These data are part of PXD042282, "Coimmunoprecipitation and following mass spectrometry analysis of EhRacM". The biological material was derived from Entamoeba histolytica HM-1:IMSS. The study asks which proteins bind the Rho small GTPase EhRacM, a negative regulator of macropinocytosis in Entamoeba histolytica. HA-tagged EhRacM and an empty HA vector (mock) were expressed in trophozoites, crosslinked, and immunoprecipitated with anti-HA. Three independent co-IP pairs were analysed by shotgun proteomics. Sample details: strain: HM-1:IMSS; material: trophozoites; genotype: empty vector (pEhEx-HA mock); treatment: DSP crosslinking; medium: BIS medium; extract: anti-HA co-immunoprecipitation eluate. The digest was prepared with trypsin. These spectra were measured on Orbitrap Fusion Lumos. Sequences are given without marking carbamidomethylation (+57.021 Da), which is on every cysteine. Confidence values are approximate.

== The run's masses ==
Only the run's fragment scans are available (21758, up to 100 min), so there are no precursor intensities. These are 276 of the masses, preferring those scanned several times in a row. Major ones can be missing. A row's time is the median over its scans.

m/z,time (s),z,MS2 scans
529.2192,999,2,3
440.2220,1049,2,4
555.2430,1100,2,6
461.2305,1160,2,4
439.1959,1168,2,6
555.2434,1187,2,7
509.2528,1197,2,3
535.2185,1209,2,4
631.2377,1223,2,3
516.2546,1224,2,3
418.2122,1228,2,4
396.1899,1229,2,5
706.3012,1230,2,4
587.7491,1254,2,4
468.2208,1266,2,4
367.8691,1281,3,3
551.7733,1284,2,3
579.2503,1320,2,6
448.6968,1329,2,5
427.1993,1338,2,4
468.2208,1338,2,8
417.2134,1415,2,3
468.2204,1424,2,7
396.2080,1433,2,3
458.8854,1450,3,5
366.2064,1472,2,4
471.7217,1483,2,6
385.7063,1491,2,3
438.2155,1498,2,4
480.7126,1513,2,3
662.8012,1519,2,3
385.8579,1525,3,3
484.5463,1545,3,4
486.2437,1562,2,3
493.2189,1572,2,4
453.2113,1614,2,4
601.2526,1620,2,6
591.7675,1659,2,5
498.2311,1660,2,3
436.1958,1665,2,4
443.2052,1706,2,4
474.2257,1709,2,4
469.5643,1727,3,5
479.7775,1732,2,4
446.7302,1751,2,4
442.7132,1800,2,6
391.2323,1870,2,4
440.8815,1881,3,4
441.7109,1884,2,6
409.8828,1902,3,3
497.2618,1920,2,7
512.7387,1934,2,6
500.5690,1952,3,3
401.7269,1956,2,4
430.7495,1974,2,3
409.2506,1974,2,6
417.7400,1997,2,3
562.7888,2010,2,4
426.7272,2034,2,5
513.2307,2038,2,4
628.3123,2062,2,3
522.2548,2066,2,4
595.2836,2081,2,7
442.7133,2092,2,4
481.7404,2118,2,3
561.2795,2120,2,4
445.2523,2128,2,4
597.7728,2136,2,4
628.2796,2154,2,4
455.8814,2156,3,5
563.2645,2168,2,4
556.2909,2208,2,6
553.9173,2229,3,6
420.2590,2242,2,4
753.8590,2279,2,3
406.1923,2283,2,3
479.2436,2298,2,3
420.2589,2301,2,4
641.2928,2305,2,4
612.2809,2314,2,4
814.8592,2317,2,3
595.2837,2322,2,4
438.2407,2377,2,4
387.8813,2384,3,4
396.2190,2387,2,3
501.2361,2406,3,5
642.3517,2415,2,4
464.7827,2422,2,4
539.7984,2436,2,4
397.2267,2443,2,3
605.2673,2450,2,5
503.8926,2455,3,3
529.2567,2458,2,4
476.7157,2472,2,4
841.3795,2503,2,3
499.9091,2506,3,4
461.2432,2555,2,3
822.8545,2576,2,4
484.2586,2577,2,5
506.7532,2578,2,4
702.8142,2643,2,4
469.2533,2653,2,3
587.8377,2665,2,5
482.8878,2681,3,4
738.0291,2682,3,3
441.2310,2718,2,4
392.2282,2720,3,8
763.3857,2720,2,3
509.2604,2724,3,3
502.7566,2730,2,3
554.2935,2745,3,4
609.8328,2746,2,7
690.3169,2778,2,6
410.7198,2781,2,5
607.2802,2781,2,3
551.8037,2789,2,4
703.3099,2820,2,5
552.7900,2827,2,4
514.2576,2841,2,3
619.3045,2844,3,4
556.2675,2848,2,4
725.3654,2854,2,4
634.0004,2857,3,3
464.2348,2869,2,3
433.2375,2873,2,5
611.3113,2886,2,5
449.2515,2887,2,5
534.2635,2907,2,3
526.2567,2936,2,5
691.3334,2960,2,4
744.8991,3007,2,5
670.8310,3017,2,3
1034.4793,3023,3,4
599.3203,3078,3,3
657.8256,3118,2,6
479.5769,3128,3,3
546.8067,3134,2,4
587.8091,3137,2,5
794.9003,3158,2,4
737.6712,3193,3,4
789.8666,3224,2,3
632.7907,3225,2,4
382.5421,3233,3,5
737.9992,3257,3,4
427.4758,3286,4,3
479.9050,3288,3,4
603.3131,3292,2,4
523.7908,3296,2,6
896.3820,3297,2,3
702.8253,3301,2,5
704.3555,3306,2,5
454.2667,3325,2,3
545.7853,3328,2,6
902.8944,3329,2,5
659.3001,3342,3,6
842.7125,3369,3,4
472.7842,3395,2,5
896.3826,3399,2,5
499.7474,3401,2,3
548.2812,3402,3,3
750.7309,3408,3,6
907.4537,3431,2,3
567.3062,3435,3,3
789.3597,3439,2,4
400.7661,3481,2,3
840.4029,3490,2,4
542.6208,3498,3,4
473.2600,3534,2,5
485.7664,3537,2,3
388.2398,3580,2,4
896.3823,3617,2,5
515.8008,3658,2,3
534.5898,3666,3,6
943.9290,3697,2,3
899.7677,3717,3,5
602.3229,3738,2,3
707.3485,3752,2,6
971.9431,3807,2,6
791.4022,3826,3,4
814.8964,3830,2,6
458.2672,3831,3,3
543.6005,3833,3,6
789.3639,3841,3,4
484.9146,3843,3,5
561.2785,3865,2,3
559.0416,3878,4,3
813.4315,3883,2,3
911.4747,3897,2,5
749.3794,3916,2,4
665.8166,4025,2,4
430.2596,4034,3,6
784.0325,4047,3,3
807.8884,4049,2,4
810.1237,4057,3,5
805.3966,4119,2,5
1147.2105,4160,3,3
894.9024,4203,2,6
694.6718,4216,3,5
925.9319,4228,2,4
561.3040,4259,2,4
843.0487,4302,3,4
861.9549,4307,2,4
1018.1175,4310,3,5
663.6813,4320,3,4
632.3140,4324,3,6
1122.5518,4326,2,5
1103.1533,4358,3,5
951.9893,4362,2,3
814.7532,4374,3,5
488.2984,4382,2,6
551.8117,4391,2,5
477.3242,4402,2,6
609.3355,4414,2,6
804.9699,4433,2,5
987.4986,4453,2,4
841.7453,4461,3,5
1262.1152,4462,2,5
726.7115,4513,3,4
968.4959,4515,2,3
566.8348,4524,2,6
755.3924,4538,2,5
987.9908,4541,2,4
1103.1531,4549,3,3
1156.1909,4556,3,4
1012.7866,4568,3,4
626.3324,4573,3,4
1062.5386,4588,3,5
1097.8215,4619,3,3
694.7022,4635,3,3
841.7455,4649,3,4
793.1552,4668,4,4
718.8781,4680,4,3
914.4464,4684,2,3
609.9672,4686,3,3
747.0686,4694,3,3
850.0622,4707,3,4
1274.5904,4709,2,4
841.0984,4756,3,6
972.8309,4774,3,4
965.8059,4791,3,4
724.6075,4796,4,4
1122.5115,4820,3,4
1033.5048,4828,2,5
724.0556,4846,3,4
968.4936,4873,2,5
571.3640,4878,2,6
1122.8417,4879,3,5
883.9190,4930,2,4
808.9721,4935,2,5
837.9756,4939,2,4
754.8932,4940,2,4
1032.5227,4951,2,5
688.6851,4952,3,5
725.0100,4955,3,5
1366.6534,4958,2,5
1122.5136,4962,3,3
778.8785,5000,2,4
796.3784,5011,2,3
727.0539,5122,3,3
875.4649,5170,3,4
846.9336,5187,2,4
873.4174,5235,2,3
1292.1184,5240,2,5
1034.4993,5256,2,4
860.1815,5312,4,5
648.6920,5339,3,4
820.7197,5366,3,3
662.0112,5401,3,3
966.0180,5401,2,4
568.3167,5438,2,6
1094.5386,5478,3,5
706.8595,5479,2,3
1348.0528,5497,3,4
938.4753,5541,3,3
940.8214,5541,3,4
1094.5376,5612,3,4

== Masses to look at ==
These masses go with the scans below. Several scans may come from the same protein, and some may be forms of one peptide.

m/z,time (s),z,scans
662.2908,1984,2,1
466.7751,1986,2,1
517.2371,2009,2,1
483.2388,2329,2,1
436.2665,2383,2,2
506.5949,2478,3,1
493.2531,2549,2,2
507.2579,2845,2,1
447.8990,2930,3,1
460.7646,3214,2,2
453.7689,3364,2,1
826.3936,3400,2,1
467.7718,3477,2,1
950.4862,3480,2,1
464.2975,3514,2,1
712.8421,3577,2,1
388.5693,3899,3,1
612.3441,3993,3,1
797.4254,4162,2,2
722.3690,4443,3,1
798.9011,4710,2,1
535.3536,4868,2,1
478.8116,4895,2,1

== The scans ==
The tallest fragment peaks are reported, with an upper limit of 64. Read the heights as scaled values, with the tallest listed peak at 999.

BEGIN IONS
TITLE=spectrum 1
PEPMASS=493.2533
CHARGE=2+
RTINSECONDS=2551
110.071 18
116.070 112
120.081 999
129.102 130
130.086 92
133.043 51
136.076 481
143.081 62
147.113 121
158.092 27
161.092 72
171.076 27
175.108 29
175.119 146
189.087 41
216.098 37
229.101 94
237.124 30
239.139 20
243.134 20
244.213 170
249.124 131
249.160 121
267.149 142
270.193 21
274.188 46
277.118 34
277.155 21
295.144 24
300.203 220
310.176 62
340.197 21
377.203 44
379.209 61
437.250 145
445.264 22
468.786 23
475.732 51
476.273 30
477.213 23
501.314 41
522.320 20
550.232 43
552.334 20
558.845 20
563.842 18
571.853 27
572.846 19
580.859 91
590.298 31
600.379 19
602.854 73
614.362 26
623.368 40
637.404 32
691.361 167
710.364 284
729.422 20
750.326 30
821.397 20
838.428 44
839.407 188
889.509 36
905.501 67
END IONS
Peptide call: FFSQVTEK (99%)
Protein: a variant or close relative of J domain-containing protein (EHI_188910, C4M2V8)
Peak assignments:
- Imm-F, 120.081
- y1-H2O, 129.102
- y1-NH3, 130.086
- y1, 147.113
- a2, 267.149
- b2, 295.144
- y3, 377.203
- y4, 476.273
- y6, 691.361
- y7, 838.428

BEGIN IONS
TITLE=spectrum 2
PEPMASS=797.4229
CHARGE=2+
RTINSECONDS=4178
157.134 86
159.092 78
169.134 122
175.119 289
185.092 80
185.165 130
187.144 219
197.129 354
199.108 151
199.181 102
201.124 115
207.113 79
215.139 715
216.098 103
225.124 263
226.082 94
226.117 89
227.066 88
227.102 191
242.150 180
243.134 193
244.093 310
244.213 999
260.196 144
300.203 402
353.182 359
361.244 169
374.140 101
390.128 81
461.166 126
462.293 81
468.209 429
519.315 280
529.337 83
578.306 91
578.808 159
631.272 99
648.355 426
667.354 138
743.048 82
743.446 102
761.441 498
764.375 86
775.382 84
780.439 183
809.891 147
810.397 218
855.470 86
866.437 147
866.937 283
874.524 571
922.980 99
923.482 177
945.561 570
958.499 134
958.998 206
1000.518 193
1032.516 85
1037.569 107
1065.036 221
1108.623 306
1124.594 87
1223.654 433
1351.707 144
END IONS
Peptide call: ELQDYALLEGTTLK (99%)
Protein: J domain-containing protein (EHI_188910, C4M2V8)
Peak assignments:
- a2, 215.139
- int QD-CO, 216.098
- b2-H2O, 225.124
- int LQ, 242.150
- b2, 243.134
- int QD, 244.093
- y2, 260.196
- b3-H2O, 353.182
- y3, 361.244
- y4, 462.293
- b4-H2O, 468.209
- y5, 519.315
- b5-H2O, 631.272
- y6, 648.355
- y12-H2O++, 667.354
- y7, 761.441
- y8, 874.524
- y9, 945.561
- y10, 1108.623
- y11, 1223.654
- y12, 1351.707

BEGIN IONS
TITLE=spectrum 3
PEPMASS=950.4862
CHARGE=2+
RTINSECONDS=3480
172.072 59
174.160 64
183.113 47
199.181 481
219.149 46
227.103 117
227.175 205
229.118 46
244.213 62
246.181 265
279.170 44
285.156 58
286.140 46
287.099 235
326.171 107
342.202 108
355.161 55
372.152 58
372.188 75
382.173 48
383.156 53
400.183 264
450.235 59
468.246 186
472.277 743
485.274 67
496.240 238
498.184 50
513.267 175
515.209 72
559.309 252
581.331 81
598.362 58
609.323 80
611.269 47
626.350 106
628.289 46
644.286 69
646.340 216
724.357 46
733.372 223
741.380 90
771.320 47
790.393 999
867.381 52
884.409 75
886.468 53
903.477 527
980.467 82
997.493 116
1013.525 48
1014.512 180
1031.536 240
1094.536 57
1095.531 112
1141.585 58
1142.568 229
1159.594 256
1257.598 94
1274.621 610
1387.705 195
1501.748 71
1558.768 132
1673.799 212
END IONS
Peptide call: ILDGNLDQQLGSSSPEVK (99%)
Protein: a variant or close relative of J domain-containing protein (EHI_188910, C4M2V8)
Peak assignments:
- int GN, 172.072
- a2, 199.181
- int PE, 227.103
- b2, 227.175
- int LD, 229.118
- y2, 246.181
- int GNL, 285.156
- int LDG, 286.140
- int DGN, 287.099
- int PEV, 326.171
- b3, 342.202
- int DQQ, 372.152
- int LDGN, 400.183
- y4, 472.277
- a5, 485.274
- b5-NH3, 496.240
- b5, 513.267
- y5, 559.309
- b6-NH3, 609.323
- b6, 626.350
- y6, 646.340
- b7-NH3, 724.357
- y7, 733.372
- b7, 741.380
- y8, 790.393
- y9, 903.477
- b9-NH3, 980.467
- b9, 997.493
- y10-H2O, 1013.525
- y10-NH3, 1014.512
- y10, 1031.536
- y11-H2O, 1141.585
- y11-NH3, 1142.568
- y11, 1159.594
- y12-NH3, 1257.598
- y12, 1274.621
- y13, 1387.705
- y14, 1501.748
- y15, 1558.768
- y16, 1673.799

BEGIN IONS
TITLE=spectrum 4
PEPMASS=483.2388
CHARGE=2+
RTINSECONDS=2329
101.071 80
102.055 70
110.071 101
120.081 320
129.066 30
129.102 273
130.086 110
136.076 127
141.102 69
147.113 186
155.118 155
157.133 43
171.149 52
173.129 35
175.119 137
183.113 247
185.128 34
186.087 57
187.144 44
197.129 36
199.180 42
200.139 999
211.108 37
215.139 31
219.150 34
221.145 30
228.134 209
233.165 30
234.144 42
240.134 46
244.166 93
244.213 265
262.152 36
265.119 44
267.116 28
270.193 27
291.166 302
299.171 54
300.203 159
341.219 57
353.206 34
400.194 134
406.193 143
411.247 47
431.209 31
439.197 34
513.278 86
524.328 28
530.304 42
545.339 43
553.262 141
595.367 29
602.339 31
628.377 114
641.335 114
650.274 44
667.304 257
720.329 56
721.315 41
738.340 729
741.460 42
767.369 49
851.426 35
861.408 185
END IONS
Peptide call: NLANFDGSK (99%)
Protein: a variant or close relative of J domain-containing protein (EHI_188910, C4M2V8)
Peak assignments:
- Imm-F, 120.081
- y1-H2O, 129.102
- y1-NH3, 130.086
- y1, 147.113
- int LA-CO, 157.133
- int LA, 185.128
- int AN, 186.087
- a2, 200.139
- b2-NH3, 211.108
- b2, 228.134
- y2, 234.144
- y3, 291.166
- b3, 299.171
- y4, 406.193
- y5, 553.262
- y6-NH3, 650.274
- y6, 667.304
- y7-H2O, 720.329
- y7-NH3, 721.315
- y7, 738.340
- y8, 851.426

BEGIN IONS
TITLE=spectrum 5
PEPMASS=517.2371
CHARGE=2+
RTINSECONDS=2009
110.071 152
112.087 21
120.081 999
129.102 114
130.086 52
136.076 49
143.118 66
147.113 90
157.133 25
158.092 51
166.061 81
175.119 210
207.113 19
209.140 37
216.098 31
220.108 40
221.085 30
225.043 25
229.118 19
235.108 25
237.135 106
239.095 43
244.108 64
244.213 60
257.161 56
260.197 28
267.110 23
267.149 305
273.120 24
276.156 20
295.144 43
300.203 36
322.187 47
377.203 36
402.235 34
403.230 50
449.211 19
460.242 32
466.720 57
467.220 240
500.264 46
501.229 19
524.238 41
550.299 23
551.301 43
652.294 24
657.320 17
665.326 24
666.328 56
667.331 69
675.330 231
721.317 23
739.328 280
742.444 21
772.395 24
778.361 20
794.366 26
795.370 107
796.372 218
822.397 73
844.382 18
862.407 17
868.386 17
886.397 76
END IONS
Peptide call: FFSQM(ox)TEK (99%)
Protein: J domain-containing protein (EHI_188910, C4M2V8)
Peak assignments:
- Imm-F, 120.081
- y1-H2O, 129.102
- y1-NH3, 130.086
- y1, 147.113
- int FS-CO, 207.113
- int SQ, 216.098
- int FS, 235.108
- a2, 267.149
- y2, 276.156
- b2, 295.144
- y3, 377.203
- y4-CH4SO, 460.242
- y4, 524.238
- y5, 652.294
- y6-CH4SO, 675.330
- y6-H2O, 721.317
- y6, 739.328
- y7-CH4SO, 822.397
- y7-H2O, 868.386
- y7, 886.397

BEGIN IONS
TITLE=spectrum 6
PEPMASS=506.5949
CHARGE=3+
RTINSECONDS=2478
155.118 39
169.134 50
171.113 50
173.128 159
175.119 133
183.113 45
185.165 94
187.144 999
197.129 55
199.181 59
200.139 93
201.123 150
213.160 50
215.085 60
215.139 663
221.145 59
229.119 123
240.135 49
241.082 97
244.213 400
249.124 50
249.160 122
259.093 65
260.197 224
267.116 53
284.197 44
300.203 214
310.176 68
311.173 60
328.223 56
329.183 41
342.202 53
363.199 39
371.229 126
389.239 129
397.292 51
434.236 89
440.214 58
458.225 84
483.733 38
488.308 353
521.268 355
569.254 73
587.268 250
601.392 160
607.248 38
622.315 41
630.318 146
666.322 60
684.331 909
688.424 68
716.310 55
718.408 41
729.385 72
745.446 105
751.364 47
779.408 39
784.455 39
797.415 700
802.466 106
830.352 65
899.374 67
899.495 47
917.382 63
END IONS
Peptide call: KAEEEEGGSLVEIK (99%)
Protein: a variant or close relative of J domain-containing protein (EHI_188910, C4M2V8)
Peak assignments:
- b2-NH3, 183.113
- b2, 200.139
- y2, 260.197
- b3-H2O, 311.173
- b3, 329.183
- int LVE, 342.202
- y3-H2O, 371.229
- y3, 389.239
- b4-H2O, 440.214
- b4, 458.225
- y4, 488.308
- b5-H2O, 569.254
- b5, 587.268
- y5, 601.392
- y6, 688.424
- b6, 716.310
- y7, 745.446
- y8-H2O, 784.455
- y8, 802.466
- b8, 830.352
- b9-H2O, 899.374
- b9, 917.382

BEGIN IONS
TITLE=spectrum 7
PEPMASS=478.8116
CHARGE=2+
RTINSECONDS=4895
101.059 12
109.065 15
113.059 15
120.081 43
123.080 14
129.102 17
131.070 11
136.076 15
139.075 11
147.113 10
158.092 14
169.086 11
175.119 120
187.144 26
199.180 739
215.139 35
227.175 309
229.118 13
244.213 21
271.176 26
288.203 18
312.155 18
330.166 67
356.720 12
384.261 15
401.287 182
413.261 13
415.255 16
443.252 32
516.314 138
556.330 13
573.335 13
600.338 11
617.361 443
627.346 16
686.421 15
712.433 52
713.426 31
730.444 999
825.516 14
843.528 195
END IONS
Peptide call: ILLTDIIR (90%); else LLLTDLLR (5%)
I/L variants: identical fragment masses.
Protein: J domain-containing protein (EHI_188910, C4M2V8)
Peak assignments, assuming the first:
- y1-NH3, 158.092
- y1, 175.119
- int LT-CO, 187.144
- a2, 199.180
- int LT, 215.139
- b2, 227.175
- int DI, 229.118
- y2-NH3, 271.176
- y2, 288.203
- int LTD-H2O, 312.155
- int LTD, 330.166
- y6-H2O++, 356.720
- y3-NH3, 384.261
- y3, 401.287
- y7-H2O++, 413.261
- int LLTD, 443.252
- y4, 516.314
- b5, 556.330
- y5-NH3, 600.338
- y5, 617.361
- y6-H2O, 712.433
- y6, 730.444
- y7-H2O, 825.516
- y7, 843.528

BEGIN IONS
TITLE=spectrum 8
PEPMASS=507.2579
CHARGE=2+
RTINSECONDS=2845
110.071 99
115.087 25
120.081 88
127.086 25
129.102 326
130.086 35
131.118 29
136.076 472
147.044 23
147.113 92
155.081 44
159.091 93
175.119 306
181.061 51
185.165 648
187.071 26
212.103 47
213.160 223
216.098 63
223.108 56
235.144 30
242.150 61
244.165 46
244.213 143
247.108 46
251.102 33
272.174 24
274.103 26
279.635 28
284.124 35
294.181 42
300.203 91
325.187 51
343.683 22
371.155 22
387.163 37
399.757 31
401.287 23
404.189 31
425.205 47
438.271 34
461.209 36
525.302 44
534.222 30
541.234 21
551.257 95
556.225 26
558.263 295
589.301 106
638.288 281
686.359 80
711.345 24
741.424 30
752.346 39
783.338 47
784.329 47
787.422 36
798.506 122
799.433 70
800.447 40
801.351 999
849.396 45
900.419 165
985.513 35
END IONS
Peptide call: IVYSFNDR (99%)
Protein: a variant or close relative of J domain-containing protein (EHI_188910, C4M2V8)
Peak assignments:
- Imm-F, 120.081
- Imm-Y, 136.076
- y1, 175.119
- a2, 185.165
- b2, 213.160
- int YS-CO, 223.108
- int YS, 251.102
- y3-NH3, 387.163
- y3, 404.189
- y4, 551.257
- y5, 638.288
- y6-H2O, 783.338
- y6-NH3, 784.329
- y6, 801.351
- y7, 900.419

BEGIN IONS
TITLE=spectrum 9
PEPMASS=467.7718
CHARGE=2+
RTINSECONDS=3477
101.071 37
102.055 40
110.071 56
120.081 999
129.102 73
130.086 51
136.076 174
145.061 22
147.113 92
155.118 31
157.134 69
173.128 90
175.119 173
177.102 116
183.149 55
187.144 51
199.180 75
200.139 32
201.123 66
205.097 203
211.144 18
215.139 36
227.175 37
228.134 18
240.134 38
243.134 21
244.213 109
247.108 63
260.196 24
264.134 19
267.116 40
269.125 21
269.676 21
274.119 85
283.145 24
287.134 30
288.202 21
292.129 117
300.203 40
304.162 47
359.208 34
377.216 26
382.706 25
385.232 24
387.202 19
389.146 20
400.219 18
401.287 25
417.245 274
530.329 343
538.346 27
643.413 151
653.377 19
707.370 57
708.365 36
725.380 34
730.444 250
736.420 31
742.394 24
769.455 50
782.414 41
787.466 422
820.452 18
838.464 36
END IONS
Peptide call: FGSLIIER (99%)
Protein: a variant or close relative of J domain-containing protein (EHI_188910, C4M2V8)
Peak assignments:
- Imm-E, 102.055
- Imm-F, 120.081
- int GS, 145.061
- int SL-CO, 173.128
- y1, 175.119
- a2, 177.102
- int LI-CO, 199.180
- int SL, 201.123
- b2, 205.097
- int IE-CO, 215.139
- int LI, 227.175
- int IE, 243.134
- a3, 264.134
- b3-H2O, 274.119
- y2-NH3, 287.134
- b3, 292.129
- y2, 304.162
- y7-H2O++, 385.232
- b4-H2O, 387.202
- y3-NH3, 400.219
- y3, 417.245
- y4, 530.329
- y5, 643.413
- y6, 730.444
- y7-H2O, 769.455
- y7, 787.466

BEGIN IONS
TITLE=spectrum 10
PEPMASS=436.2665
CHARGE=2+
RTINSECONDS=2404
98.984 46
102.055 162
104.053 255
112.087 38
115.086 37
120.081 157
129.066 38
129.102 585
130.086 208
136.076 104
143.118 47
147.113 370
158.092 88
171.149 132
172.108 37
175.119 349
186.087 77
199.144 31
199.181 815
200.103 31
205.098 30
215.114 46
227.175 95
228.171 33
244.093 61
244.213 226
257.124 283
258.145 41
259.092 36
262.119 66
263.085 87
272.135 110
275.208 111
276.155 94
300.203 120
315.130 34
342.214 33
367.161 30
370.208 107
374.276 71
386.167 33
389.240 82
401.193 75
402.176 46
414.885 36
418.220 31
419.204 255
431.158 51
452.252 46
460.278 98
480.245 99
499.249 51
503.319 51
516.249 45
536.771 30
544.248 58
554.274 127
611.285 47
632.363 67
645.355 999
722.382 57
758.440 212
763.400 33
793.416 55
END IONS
Peptide call: LIGQALEK (99%)
Protein: a variant or close relative of J domain-containing protein (EHI_188910, C4M2V8)
Peak assignments:
- Imm-E, 102.055
- y1-H2O, 129.102
- y1-NH3, 130.086
- y1, 147.113
- a2, 199.181
- b2, 227.175
- int GQA, 257.124
- y2-H2O, 258.145
- y2, 276.155
- int IGQA, 370.208
- y3, 389.240
- y4, 460.278
- y6, 645.355
- y7, 758.440
Probable co-eluting peptide: M(ox)PEGLMEEVKK [z=3] - y2 275.208, y3 374.276, b4 431.158, y4 503.319, y5 632.363, y6 763.400

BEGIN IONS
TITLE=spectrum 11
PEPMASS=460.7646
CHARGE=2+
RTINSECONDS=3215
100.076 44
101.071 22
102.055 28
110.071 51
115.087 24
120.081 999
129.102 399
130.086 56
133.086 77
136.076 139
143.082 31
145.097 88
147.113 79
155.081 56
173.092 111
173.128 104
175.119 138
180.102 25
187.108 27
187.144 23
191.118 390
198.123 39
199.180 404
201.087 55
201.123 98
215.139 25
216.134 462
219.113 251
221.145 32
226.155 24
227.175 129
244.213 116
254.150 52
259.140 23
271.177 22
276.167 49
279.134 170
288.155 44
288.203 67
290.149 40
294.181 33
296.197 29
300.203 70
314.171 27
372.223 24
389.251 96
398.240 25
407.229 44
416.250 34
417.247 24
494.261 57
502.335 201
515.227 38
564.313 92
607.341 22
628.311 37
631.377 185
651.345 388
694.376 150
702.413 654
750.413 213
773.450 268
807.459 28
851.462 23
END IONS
Peptide call: FAAEILTR (99%)
Protein: J domain-containing protein (EHI_188910, C4M2V8)
Peak assignments:
- Imm-E, 102.055
- int AA-CO, 115.087
- Imm-F, 120.081
- int AA, 143.082
- y1, 175.119
- int LT-CO, 187.144
- a2, 191.118
- int IL-CO, 199.180
- int AE, 201.087
- int LT, 215.139
- b2, 219.113
- int IL, 227.175
- y2-NH3, 259.140
- y2, 276.167
- b3, 290.149
- int AEI, 314.171
- y3-NH3, 372.223
- y3, 389.251
- y4, 502.335
- y5, 631.377
- y6, 702.413
- y7, 773.450
Probable co-eluting peptide: ATVSFEIR [z=2] - b2 173.092, y2 288.203, y3 417.247, y4 564.313, y5 651.345, y6 750.413, y7 851.462

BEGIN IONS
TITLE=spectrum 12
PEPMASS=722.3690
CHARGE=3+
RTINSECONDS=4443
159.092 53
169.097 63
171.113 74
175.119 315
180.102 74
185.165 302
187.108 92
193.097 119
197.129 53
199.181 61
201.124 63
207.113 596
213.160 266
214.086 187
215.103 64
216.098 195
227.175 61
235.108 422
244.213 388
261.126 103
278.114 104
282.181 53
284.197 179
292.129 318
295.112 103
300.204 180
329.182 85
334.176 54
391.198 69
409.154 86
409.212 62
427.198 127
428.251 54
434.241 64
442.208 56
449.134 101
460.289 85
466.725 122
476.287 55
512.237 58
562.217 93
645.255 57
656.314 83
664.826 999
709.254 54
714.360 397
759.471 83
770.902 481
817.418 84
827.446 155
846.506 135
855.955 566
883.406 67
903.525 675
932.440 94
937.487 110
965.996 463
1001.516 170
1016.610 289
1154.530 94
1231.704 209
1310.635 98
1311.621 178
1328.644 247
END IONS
Peptide call: YAGYGLLVPALDDEELRDR (99%)
Protein: a variant or close relative of J domain-containing protein (EHI_188910, C4M2V8)
Peak assignments:
- int PA, 169.097
- int GL, 171.113
- y1, 175.119
- int LV-CO, 185.165
- int VP, 197.129
- int LL-CO, 199.181
- a2, 207.113
- int LV, 213.160
- int LL, 227.175
- b2, 235.108
- int GYG, 278.114
- int PAL, 282.181
- int GLL, 284.197
- b3, 292.129
- int YGL, 334.176
- int GYGL, 391.198
- y6++, 409.212
- y7++, 466.725
- int PALDD, 512.237
- y11-NH3++, 656.314
- y11++, 664.826
- y12++, 714.360
- y13++, 770.902
- y6, 817.418
- y14++, 827.446
- y15++, 855.955
- y7, 932.440
- y16++, 937.487
- y17++, 965.996
- y18++, 1001.516
- y11-H2O, 1310.635
- y11-NH3, 1311.621
- y11, 1328.644

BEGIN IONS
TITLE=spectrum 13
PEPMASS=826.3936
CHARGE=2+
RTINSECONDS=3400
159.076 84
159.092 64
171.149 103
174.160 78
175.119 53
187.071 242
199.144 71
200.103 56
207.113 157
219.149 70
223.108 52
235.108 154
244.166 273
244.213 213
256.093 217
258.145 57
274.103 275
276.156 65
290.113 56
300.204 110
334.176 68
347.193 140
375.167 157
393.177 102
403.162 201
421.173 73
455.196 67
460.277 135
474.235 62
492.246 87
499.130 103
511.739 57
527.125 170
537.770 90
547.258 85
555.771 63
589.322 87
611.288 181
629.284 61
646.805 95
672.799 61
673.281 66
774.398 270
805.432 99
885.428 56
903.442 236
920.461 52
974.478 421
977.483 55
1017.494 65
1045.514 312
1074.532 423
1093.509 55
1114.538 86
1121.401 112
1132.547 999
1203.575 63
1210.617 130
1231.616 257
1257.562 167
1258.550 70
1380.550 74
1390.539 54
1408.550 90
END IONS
Peptide call: none found
Several fragments fit a peptide of similar m/z: SVEM(ox)HHTALAQAIPGDNVGFNVR [z=3] - y1 175.119, y7 805.432, y8 920.461, y9 977.483, y10 1074.532, b10 1093.509

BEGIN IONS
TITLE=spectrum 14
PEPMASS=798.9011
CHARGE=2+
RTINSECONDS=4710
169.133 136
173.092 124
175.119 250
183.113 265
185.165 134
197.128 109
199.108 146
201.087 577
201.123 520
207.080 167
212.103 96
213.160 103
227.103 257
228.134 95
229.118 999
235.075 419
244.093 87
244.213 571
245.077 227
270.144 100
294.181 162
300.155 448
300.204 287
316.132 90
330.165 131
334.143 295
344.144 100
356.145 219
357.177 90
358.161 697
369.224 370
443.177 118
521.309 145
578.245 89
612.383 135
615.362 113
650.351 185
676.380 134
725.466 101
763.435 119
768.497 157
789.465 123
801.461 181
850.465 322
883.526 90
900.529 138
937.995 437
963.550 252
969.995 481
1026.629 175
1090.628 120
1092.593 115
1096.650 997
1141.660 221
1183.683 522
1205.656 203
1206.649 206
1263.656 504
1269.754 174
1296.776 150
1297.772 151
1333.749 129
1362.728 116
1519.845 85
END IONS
Peptide call: M(ox)SVGNELSIENLFK (99%)
Protein: J domain-containing protein (EHI_188910, C4M2V8)
Peak assignments:
- a2, 207.080
- b2, 235.075
- b3-CH4SO, 270.144
- y2, 294.181
- b3-H2O, 316.132
- int ELS, 330.165
- b3, 334.143
- int NEL, 357.177
- y4, 521.309
- y5, 650.351
- y6, 763.435
- y7, 850.465
- y8, 963.550
- y9, 1092.593
- y11, 1263.656
- y12, 1362.728
Probable co-eluting peptide: LDEVPEESYKDSTLIM(ox)QLLR [z=3] - y1 175.119, b2 229.118, b3 358.161, y5 676.380, y6 789.465, y9 1090.628, y10 1205.656, y11 1333.749

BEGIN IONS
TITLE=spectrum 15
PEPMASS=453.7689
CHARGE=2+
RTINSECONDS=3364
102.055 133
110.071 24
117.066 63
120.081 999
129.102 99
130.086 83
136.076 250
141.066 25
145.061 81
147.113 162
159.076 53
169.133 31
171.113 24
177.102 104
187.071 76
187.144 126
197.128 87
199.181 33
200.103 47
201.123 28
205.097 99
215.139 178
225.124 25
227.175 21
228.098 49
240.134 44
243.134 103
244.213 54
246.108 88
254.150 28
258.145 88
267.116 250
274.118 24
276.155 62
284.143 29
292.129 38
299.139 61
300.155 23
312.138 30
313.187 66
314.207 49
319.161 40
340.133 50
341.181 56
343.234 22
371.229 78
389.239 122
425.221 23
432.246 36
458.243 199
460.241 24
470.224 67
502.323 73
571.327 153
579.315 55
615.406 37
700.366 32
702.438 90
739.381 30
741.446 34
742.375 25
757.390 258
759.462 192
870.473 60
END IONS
Peptide call: FGSLIIEK (99%)
Protein: J domain-containing protein (EHI_188910, C4M2V8)
Peak assignments:
- Imm-E, 102.055
- int GS-CO, 117.066
- Imm-F, 120.081
- y1-H2O, 129.102
- y1-NH3, 130.086
- int GS, 145.061
- y1, 147.113
- a2, 177.102
- int LI-CO, 199.181
- int SL, 201.123
- b2, 205.097
- int IE-CO, 215.139
- int IE-H2O, 225.124
- int LI, 227.175
- int IE, 243.134
- y2-H2O, 258.145
- b3-H2O, 274.118
- y2, 276.155
- b3, 292.129
- int SLI, 314.207
- y3-H2O, 371.229
- y3, 389.239
- y4, 502.323
- y5, 615.406
- y6, 702.438
- y7-H2O, 741.446
- y7, 759.462
Probable co-eluting peptide: YYFLGDK [z=2] - y3 319.161, y4 432.246, y5 579.315, y6 742.375

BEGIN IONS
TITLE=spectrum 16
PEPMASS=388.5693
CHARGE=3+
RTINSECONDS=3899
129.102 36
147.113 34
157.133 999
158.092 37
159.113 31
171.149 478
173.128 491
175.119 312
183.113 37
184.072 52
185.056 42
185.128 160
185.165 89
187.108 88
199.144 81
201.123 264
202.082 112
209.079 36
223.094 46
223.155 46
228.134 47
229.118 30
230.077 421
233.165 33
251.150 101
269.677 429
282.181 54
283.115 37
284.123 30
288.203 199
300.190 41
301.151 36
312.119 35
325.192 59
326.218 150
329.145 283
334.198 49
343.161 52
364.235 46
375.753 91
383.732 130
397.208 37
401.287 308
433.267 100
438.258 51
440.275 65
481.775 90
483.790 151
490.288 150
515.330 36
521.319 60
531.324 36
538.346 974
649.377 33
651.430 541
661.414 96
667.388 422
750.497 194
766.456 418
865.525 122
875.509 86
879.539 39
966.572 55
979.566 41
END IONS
Peptide call: ALNDVIHILR (99%)
Protein: J domain-containing protein (EHI_188910, C4M2V8)
Peak assignments:
- a2, 157.133
- y1-NH3, 158.092
- y1, 175.119
- b2, 185.128
- int ND-CO, 202.082
- int IH-CO, 223.155
- int LN, 228.134
- int ND, 230.077
- int IH, 251.150
- y4++, 269.677
- y2, 288.203
- y5++, 326.218
- int NDV, 329.145
- int LND, 343.161
- int IHI, 364.235
- y6++, 375.753
- y3, 401.287
- y7++, 433.267
- y8-NH3++, 481.775
- y8++, 490.288
- y4-NH3, 521.319
- y4, 538.346
- y5, 651.430
- y6, 750.497
- y7, 865.525
- y8, 979.566

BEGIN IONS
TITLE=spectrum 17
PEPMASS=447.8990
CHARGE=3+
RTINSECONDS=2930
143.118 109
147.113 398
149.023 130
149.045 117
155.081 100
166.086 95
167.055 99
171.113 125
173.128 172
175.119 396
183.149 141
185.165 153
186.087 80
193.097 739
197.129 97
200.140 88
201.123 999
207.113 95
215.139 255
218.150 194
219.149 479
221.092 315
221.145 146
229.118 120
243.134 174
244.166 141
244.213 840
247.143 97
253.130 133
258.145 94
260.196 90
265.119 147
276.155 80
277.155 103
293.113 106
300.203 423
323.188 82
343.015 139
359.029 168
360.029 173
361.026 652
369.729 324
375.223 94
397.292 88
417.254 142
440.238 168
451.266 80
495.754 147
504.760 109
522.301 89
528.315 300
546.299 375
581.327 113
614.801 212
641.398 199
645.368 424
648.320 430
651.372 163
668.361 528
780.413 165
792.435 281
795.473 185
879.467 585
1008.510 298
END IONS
Peptide call: IGYESFVENKR (99%)
Protein: J domain-containing protein (EHI_188910, C4M2V8)
Peak assignments:
- a2, 143.118
- b2, 171.113
- y1, 175.119
- y5++, 323.188
- y3, 417.254
- y7++, 440.238
- y8-H2O++, 495.754
- y8++, 504.760
- y4, 546.299
- y10++, 614.801
- y5, 645.368
- y6, 792.435
- y7, 879.467
- y8, 1008.510

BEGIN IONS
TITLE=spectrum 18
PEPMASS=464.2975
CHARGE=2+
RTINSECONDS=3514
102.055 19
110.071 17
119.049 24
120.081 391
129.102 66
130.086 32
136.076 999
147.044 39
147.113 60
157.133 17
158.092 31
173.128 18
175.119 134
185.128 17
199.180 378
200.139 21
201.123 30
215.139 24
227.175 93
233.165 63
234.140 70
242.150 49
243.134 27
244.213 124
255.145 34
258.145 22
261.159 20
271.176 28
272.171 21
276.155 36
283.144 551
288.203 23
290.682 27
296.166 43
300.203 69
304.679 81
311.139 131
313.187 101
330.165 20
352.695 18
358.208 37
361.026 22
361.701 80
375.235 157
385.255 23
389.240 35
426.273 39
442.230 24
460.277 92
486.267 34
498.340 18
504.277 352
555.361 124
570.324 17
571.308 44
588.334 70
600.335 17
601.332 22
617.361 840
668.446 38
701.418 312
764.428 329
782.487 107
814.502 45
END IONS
Peptide call: LIIQALEK (99%)
Protein: J domain-containing protein (EHI_188910, C4M2V8)
Peak assignments:
- Imm-E, 102.055
- y1-H2O, 129.102
- y1-NH3, 130.086
- y1, 147.113
- a2, 199.180
- b2, 227.175
- y2-H2O, 258.145
- y2, 276.155
- y3, 389.240
- y4, 460.277
- y5-H2O, 570.324
- y5-NH3, 571.308
- y5, 588.334
- y6, 701.418
- y7, 814.502
Probable co-eluting peptide: YFIESLR [z=2] - y1 175.119, y2 288.203, b2 311.139, y3 375.235, y4 504.277, y5 617.361, y6 764.428

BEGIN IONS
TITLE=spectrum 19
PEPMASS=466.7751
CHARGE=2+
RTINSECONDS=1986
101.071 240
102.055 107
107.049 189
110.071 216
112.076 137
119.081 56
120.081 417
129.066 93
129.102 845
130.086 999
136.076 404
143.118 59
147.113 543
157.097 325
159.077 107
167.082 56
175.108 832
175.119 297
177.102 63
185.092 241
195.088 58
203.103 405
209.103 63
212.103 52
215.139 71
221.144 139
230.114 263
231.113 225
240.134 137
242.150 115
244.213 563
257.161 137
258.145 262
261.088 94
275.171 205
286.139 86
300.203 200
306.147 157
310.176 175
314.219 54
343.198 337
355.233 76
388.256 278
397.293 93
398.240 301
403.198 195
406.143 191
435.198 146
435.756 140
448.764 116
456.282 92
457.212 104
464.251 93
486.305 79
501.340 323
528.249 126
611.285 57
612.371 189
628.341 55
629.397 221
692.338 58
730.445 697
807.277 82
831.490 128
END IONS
Peptide call: TTTQLLQK (99%)
Protein: J domain-containing protein (EHI_188910, C4M2V8)
Peak assignments:
- Imm-Q, 101.071
- y1-H2O, 129.102
- y1-NH3, 130.086
- y1, 147.113
- a2, 175.108
- b2-H2O, 185.092
- b2, 203.103
- y2-H2O, 257.161
- y2-NH3, 258.145
- y2, 275.171
- b3-H2O, 286.139
- int TQL, 343.198
- int QLL, 355.233
- y3, 388.256
- int TQLL, 456.282
- y4, 501.340
- y5-NH3, 612.371
- y5, 629.397
- y6, 730.445
- y7, 831.490

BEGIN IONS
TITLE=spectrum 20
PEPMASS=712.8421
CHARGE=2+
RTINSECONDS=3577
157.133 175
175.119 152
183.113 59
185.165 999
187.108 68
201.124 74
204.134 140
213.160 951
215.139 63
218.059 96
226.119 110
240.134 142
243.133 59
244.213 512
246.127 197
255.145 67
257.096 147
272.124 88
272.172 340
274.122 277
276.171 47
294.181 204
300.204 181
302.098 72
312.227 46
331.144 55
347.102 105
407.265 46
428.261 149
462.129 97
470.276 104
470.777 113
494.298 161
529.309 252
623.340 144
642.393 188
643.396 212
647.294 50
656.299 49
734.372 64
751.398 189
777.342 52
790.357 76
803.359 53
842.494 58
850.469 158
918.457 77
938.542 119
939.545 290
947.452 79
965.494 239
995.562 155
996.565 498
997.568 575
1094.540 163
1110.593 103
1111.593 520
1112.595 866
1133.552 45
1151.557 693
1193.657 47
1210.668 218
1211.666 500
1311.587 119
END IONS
Peptide call: LCGEDVQESIFK (99%)
Protein: a variant or close relative of J domain-containing protein (EHI_188910, C4M2V8)
Peak assignments:
- a2, 246.127
- b2, 274.122
- y2-H2O, 276.171
- y2, 294.181
- int GED, 302.098
- b3, 331.144
- int CGE, 347.102
- y3, 407.265
- int CGED, 462.129
- y4, 494.298
- y5, 623.340
- y11-H2O++, 647.294
- y11++, 656.299
- y6-NH3, 734.372
- y6, 751.398
- y7, 850.469
- y8, 965.494
- y9, 1094.540
- y10-H2O, 1133.552
- y10, 1151.557
- y11, 1311.587
Probable co-eluting peptide: VLVDGPQAITGVPR [z=2] - y1 175.119, b2 213.160, y2 272.172, b3 312.227, y4 428.261, y5 529.309, y6 642.393, y9 938.542, y10 995.562, y11 1110.593

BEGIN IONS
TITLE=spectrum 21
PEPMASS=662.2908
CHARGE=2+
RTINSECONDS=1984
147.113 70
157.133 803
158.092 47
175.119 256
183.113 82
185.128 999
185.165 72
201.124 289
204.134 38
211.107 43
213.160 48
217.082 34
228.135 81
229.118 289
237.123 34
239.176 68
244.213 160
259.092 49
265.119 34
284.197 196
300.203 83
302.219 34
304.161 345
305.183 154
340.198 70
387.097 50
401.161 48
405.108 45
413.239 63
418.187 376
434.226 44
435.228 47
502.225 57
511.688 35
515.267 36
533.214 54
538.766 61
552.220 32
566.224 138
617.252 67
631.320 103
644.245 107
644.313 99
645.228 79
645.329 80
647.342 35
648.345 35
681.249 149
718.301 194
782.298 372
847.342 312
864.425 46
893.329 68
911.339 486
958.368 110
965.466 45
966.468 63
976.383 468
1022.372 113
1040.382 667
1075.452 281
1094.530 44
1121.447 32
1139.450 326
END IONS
Peptide call: ALVEETDM(ox)DER (99%)
Protein: J domain-containing protein (EHI_188910, C4M2V8)
Peak assignments:
- a2, 157.133
- y1-NH3, 158.092
- y1, 175.119
- b2, 185.128
- int LV-CO, 185.165
- int VE-CO, 201.124
- int VE-H2O, 211.107
- int LV, 213.160
- int TD, 217.082
- int VE, 229.118
- int EE, 259.092
- b3, 284.197
- y2, 304.161
- b4, 413.239
- y4-CH4SO, 502.225
- y8-H2O++, 511.688
- y4, 566.224
- y5-CH4SO, 617.252
- y5, 681.249
- y6-CH4SO, 718.301
- y6, 782.298
- y7-CH4SO, 847.342
- y7-H2O, 893.329
- y7, 911.339
- y8-CH4SO, 976.383
- y8-H2O, 1022.372
- y8, 1040.382
- y9-CH4SO, 1075.452
- y9-H2O, 1121.447
- y9, 1139.450

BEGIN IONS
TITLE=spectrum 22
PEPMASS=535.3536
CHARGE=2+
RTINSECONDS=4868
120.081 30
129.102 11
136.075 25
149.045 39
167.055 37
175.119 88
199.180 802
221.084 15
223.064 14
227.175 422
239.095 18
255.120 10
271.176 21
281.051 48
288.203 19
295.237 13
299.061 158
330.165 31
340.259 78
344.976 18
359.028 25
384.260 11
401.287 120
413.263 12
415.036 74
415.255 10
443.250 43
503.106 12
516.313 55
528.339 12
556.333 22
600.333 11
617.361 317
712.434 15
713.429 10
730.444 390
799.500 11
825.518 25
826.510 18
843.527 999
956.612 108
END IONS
Compared with scan 7, this peptide measures about 113.08 Da heavier. The peaks in common include that scan's b2, y1, y2, y3, y4, y5, y6 and y7.
Peptide call: IILLTDIIR (99%)
Protein: J domain-containing protein (EHI_188910, C4M2V8)
Peak assignments:
- y1, 175.119
- a2, 199.180
- b2, 227.175
- y2-NH3, 271.176
- y2, 288.203
- int LTD, 330.165
- b3, 340.259
- y3-NH3, 384.260
- y3, 401.287
- y7-H2O++, 413.263
- int LLTD, 443.250
- y4, 516.313
- y5-NH3, 600.333
- y5, 617.361
- y6-H2O, 712.434
- y6, 730.444
- y7-H2O, 825.518
- y7, 843.527
- y8, 956.612

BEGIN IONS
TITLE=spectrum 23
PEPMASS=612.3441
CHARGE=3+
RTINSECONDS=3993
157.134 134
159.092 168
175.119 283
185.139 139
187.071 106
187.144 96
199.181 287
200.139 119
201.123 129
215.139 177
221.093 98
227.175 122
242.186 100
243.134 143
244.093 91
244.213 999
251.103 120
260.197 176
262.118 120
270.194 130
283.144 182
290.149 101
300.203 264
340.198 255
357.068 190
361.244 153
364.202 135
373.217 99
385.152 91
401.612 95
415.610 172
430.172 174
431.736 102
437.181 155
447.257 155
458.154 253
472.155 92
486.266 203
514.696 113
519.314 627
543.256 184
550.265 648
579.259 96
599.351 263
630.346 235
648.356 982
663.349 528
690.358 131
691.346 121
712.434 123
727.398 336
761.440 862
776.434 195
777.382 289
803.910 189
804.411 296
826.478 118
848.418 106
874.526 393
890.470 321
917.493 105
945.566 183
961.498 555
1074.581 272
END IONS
Relative to scan 2, this peptide measures about 241.18 Da heavier. Recurring here: that scan's y2, y3, y5, y6, y7, y8 and y9.
Peptide call: IKELQDYALLEGTTLK (99%)
Protein: J domain-containing protein (EHI_188910, C4M2V8)
Peak assignments:
- b2, 242.186
- y2, 260.197
- y3, 361.244
- b6++, 364.202
- y5, 519.314
- y6-H2O, 630.346
- y6, 648.356
- b6, 727.398
- y7, 761.440
- y8, 874.526
- b7, 890.470
- y9, 945.566
- b8, 961.498
- b9, 1074.581

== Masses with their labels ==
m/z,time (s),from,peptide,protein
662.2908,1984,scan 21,ALVEETDM(ox)DER,J domain-containing protein (C4M2V8)
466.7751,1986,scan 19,TTTQLLQK,J domain-containing protein (C4M2V8)
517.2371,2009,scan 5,FFSQM(ox)TEK,J domain-containing protein (C4M2V8)
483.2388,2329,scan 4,NLANFDGSK,a variant or close relative of J domain-containing protein (C4M2V8)
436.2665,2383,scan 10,LIGQALEK,a variant or close relative of J domain-containing protein (C4M2V8)
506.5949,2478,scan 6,KAEEEEGGSLVEIK,a variant or close relative of J domain-containing protein (C4M2V8)
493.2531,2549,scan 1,FFSQVTEK,a variant or close relative of J domain-containing protein (C4M2V8)
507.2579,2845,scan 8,IVYSFNDR,a variant or close relative of J domain-containing protein (C4M2V8)
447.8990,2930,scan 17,IGYESFVENKR,J domain-containing protein (C4M2V8)
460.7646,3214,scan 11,FAAEILTR,J domain-containing protein (C4M2V8)
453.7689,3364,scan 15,FGSLIIEK,J domain-containing protein (C4M2V8)
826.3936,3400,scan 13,not assigned,-
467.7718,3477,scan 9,FGSLIIER,a variant or close relative of J domain-containing protein (C4M2V8)
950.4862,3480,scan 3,ILDGNLDQQLGSSSPEVK,a variant or close relative of J domain-containing protein (C4M2V8)
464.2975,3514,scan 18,LIIQALEK,J domain-containing protein (C4M2V8)
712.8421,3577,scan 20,LCGEDVQESIFK,a variant or close relative of J domain-containing protein (C4M2V8)
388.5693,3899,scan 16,ALNDVIHILR,J domain-containing protein (C4M2V8)
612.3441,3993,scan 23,IKELQDYALLEGTTLK,J domain-containing protein (C4M2V8)
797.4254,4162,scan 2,ELQDYALLEGTTLK,J domain-containing protein (C4M2V8)
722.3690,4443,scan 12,YAGYGLLVPALDDEELRDR,a variant or close relative of J domain-containing protein (C4M2V8)
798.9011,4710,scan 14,M(ox)SVGNELSIENLFK,J domain-containing protein (C4M2V8)
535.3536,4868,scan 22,IILLTDIIR,J domain-containing protein (C4M2V8)
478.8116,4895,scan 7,ILLTDIIR,J domain-containing protein (C4M2V8)

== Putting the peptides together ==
- Scans 1, 2, 3, 4, 5, 6, 7, 8, 9, 10, 11, 12, 14, 15, 16, 17, 18, 19, 20, 21, 22 and 23: 22 peptides of J domain-containing protein (EHI_188910, C4M2V8) or of its close relatives.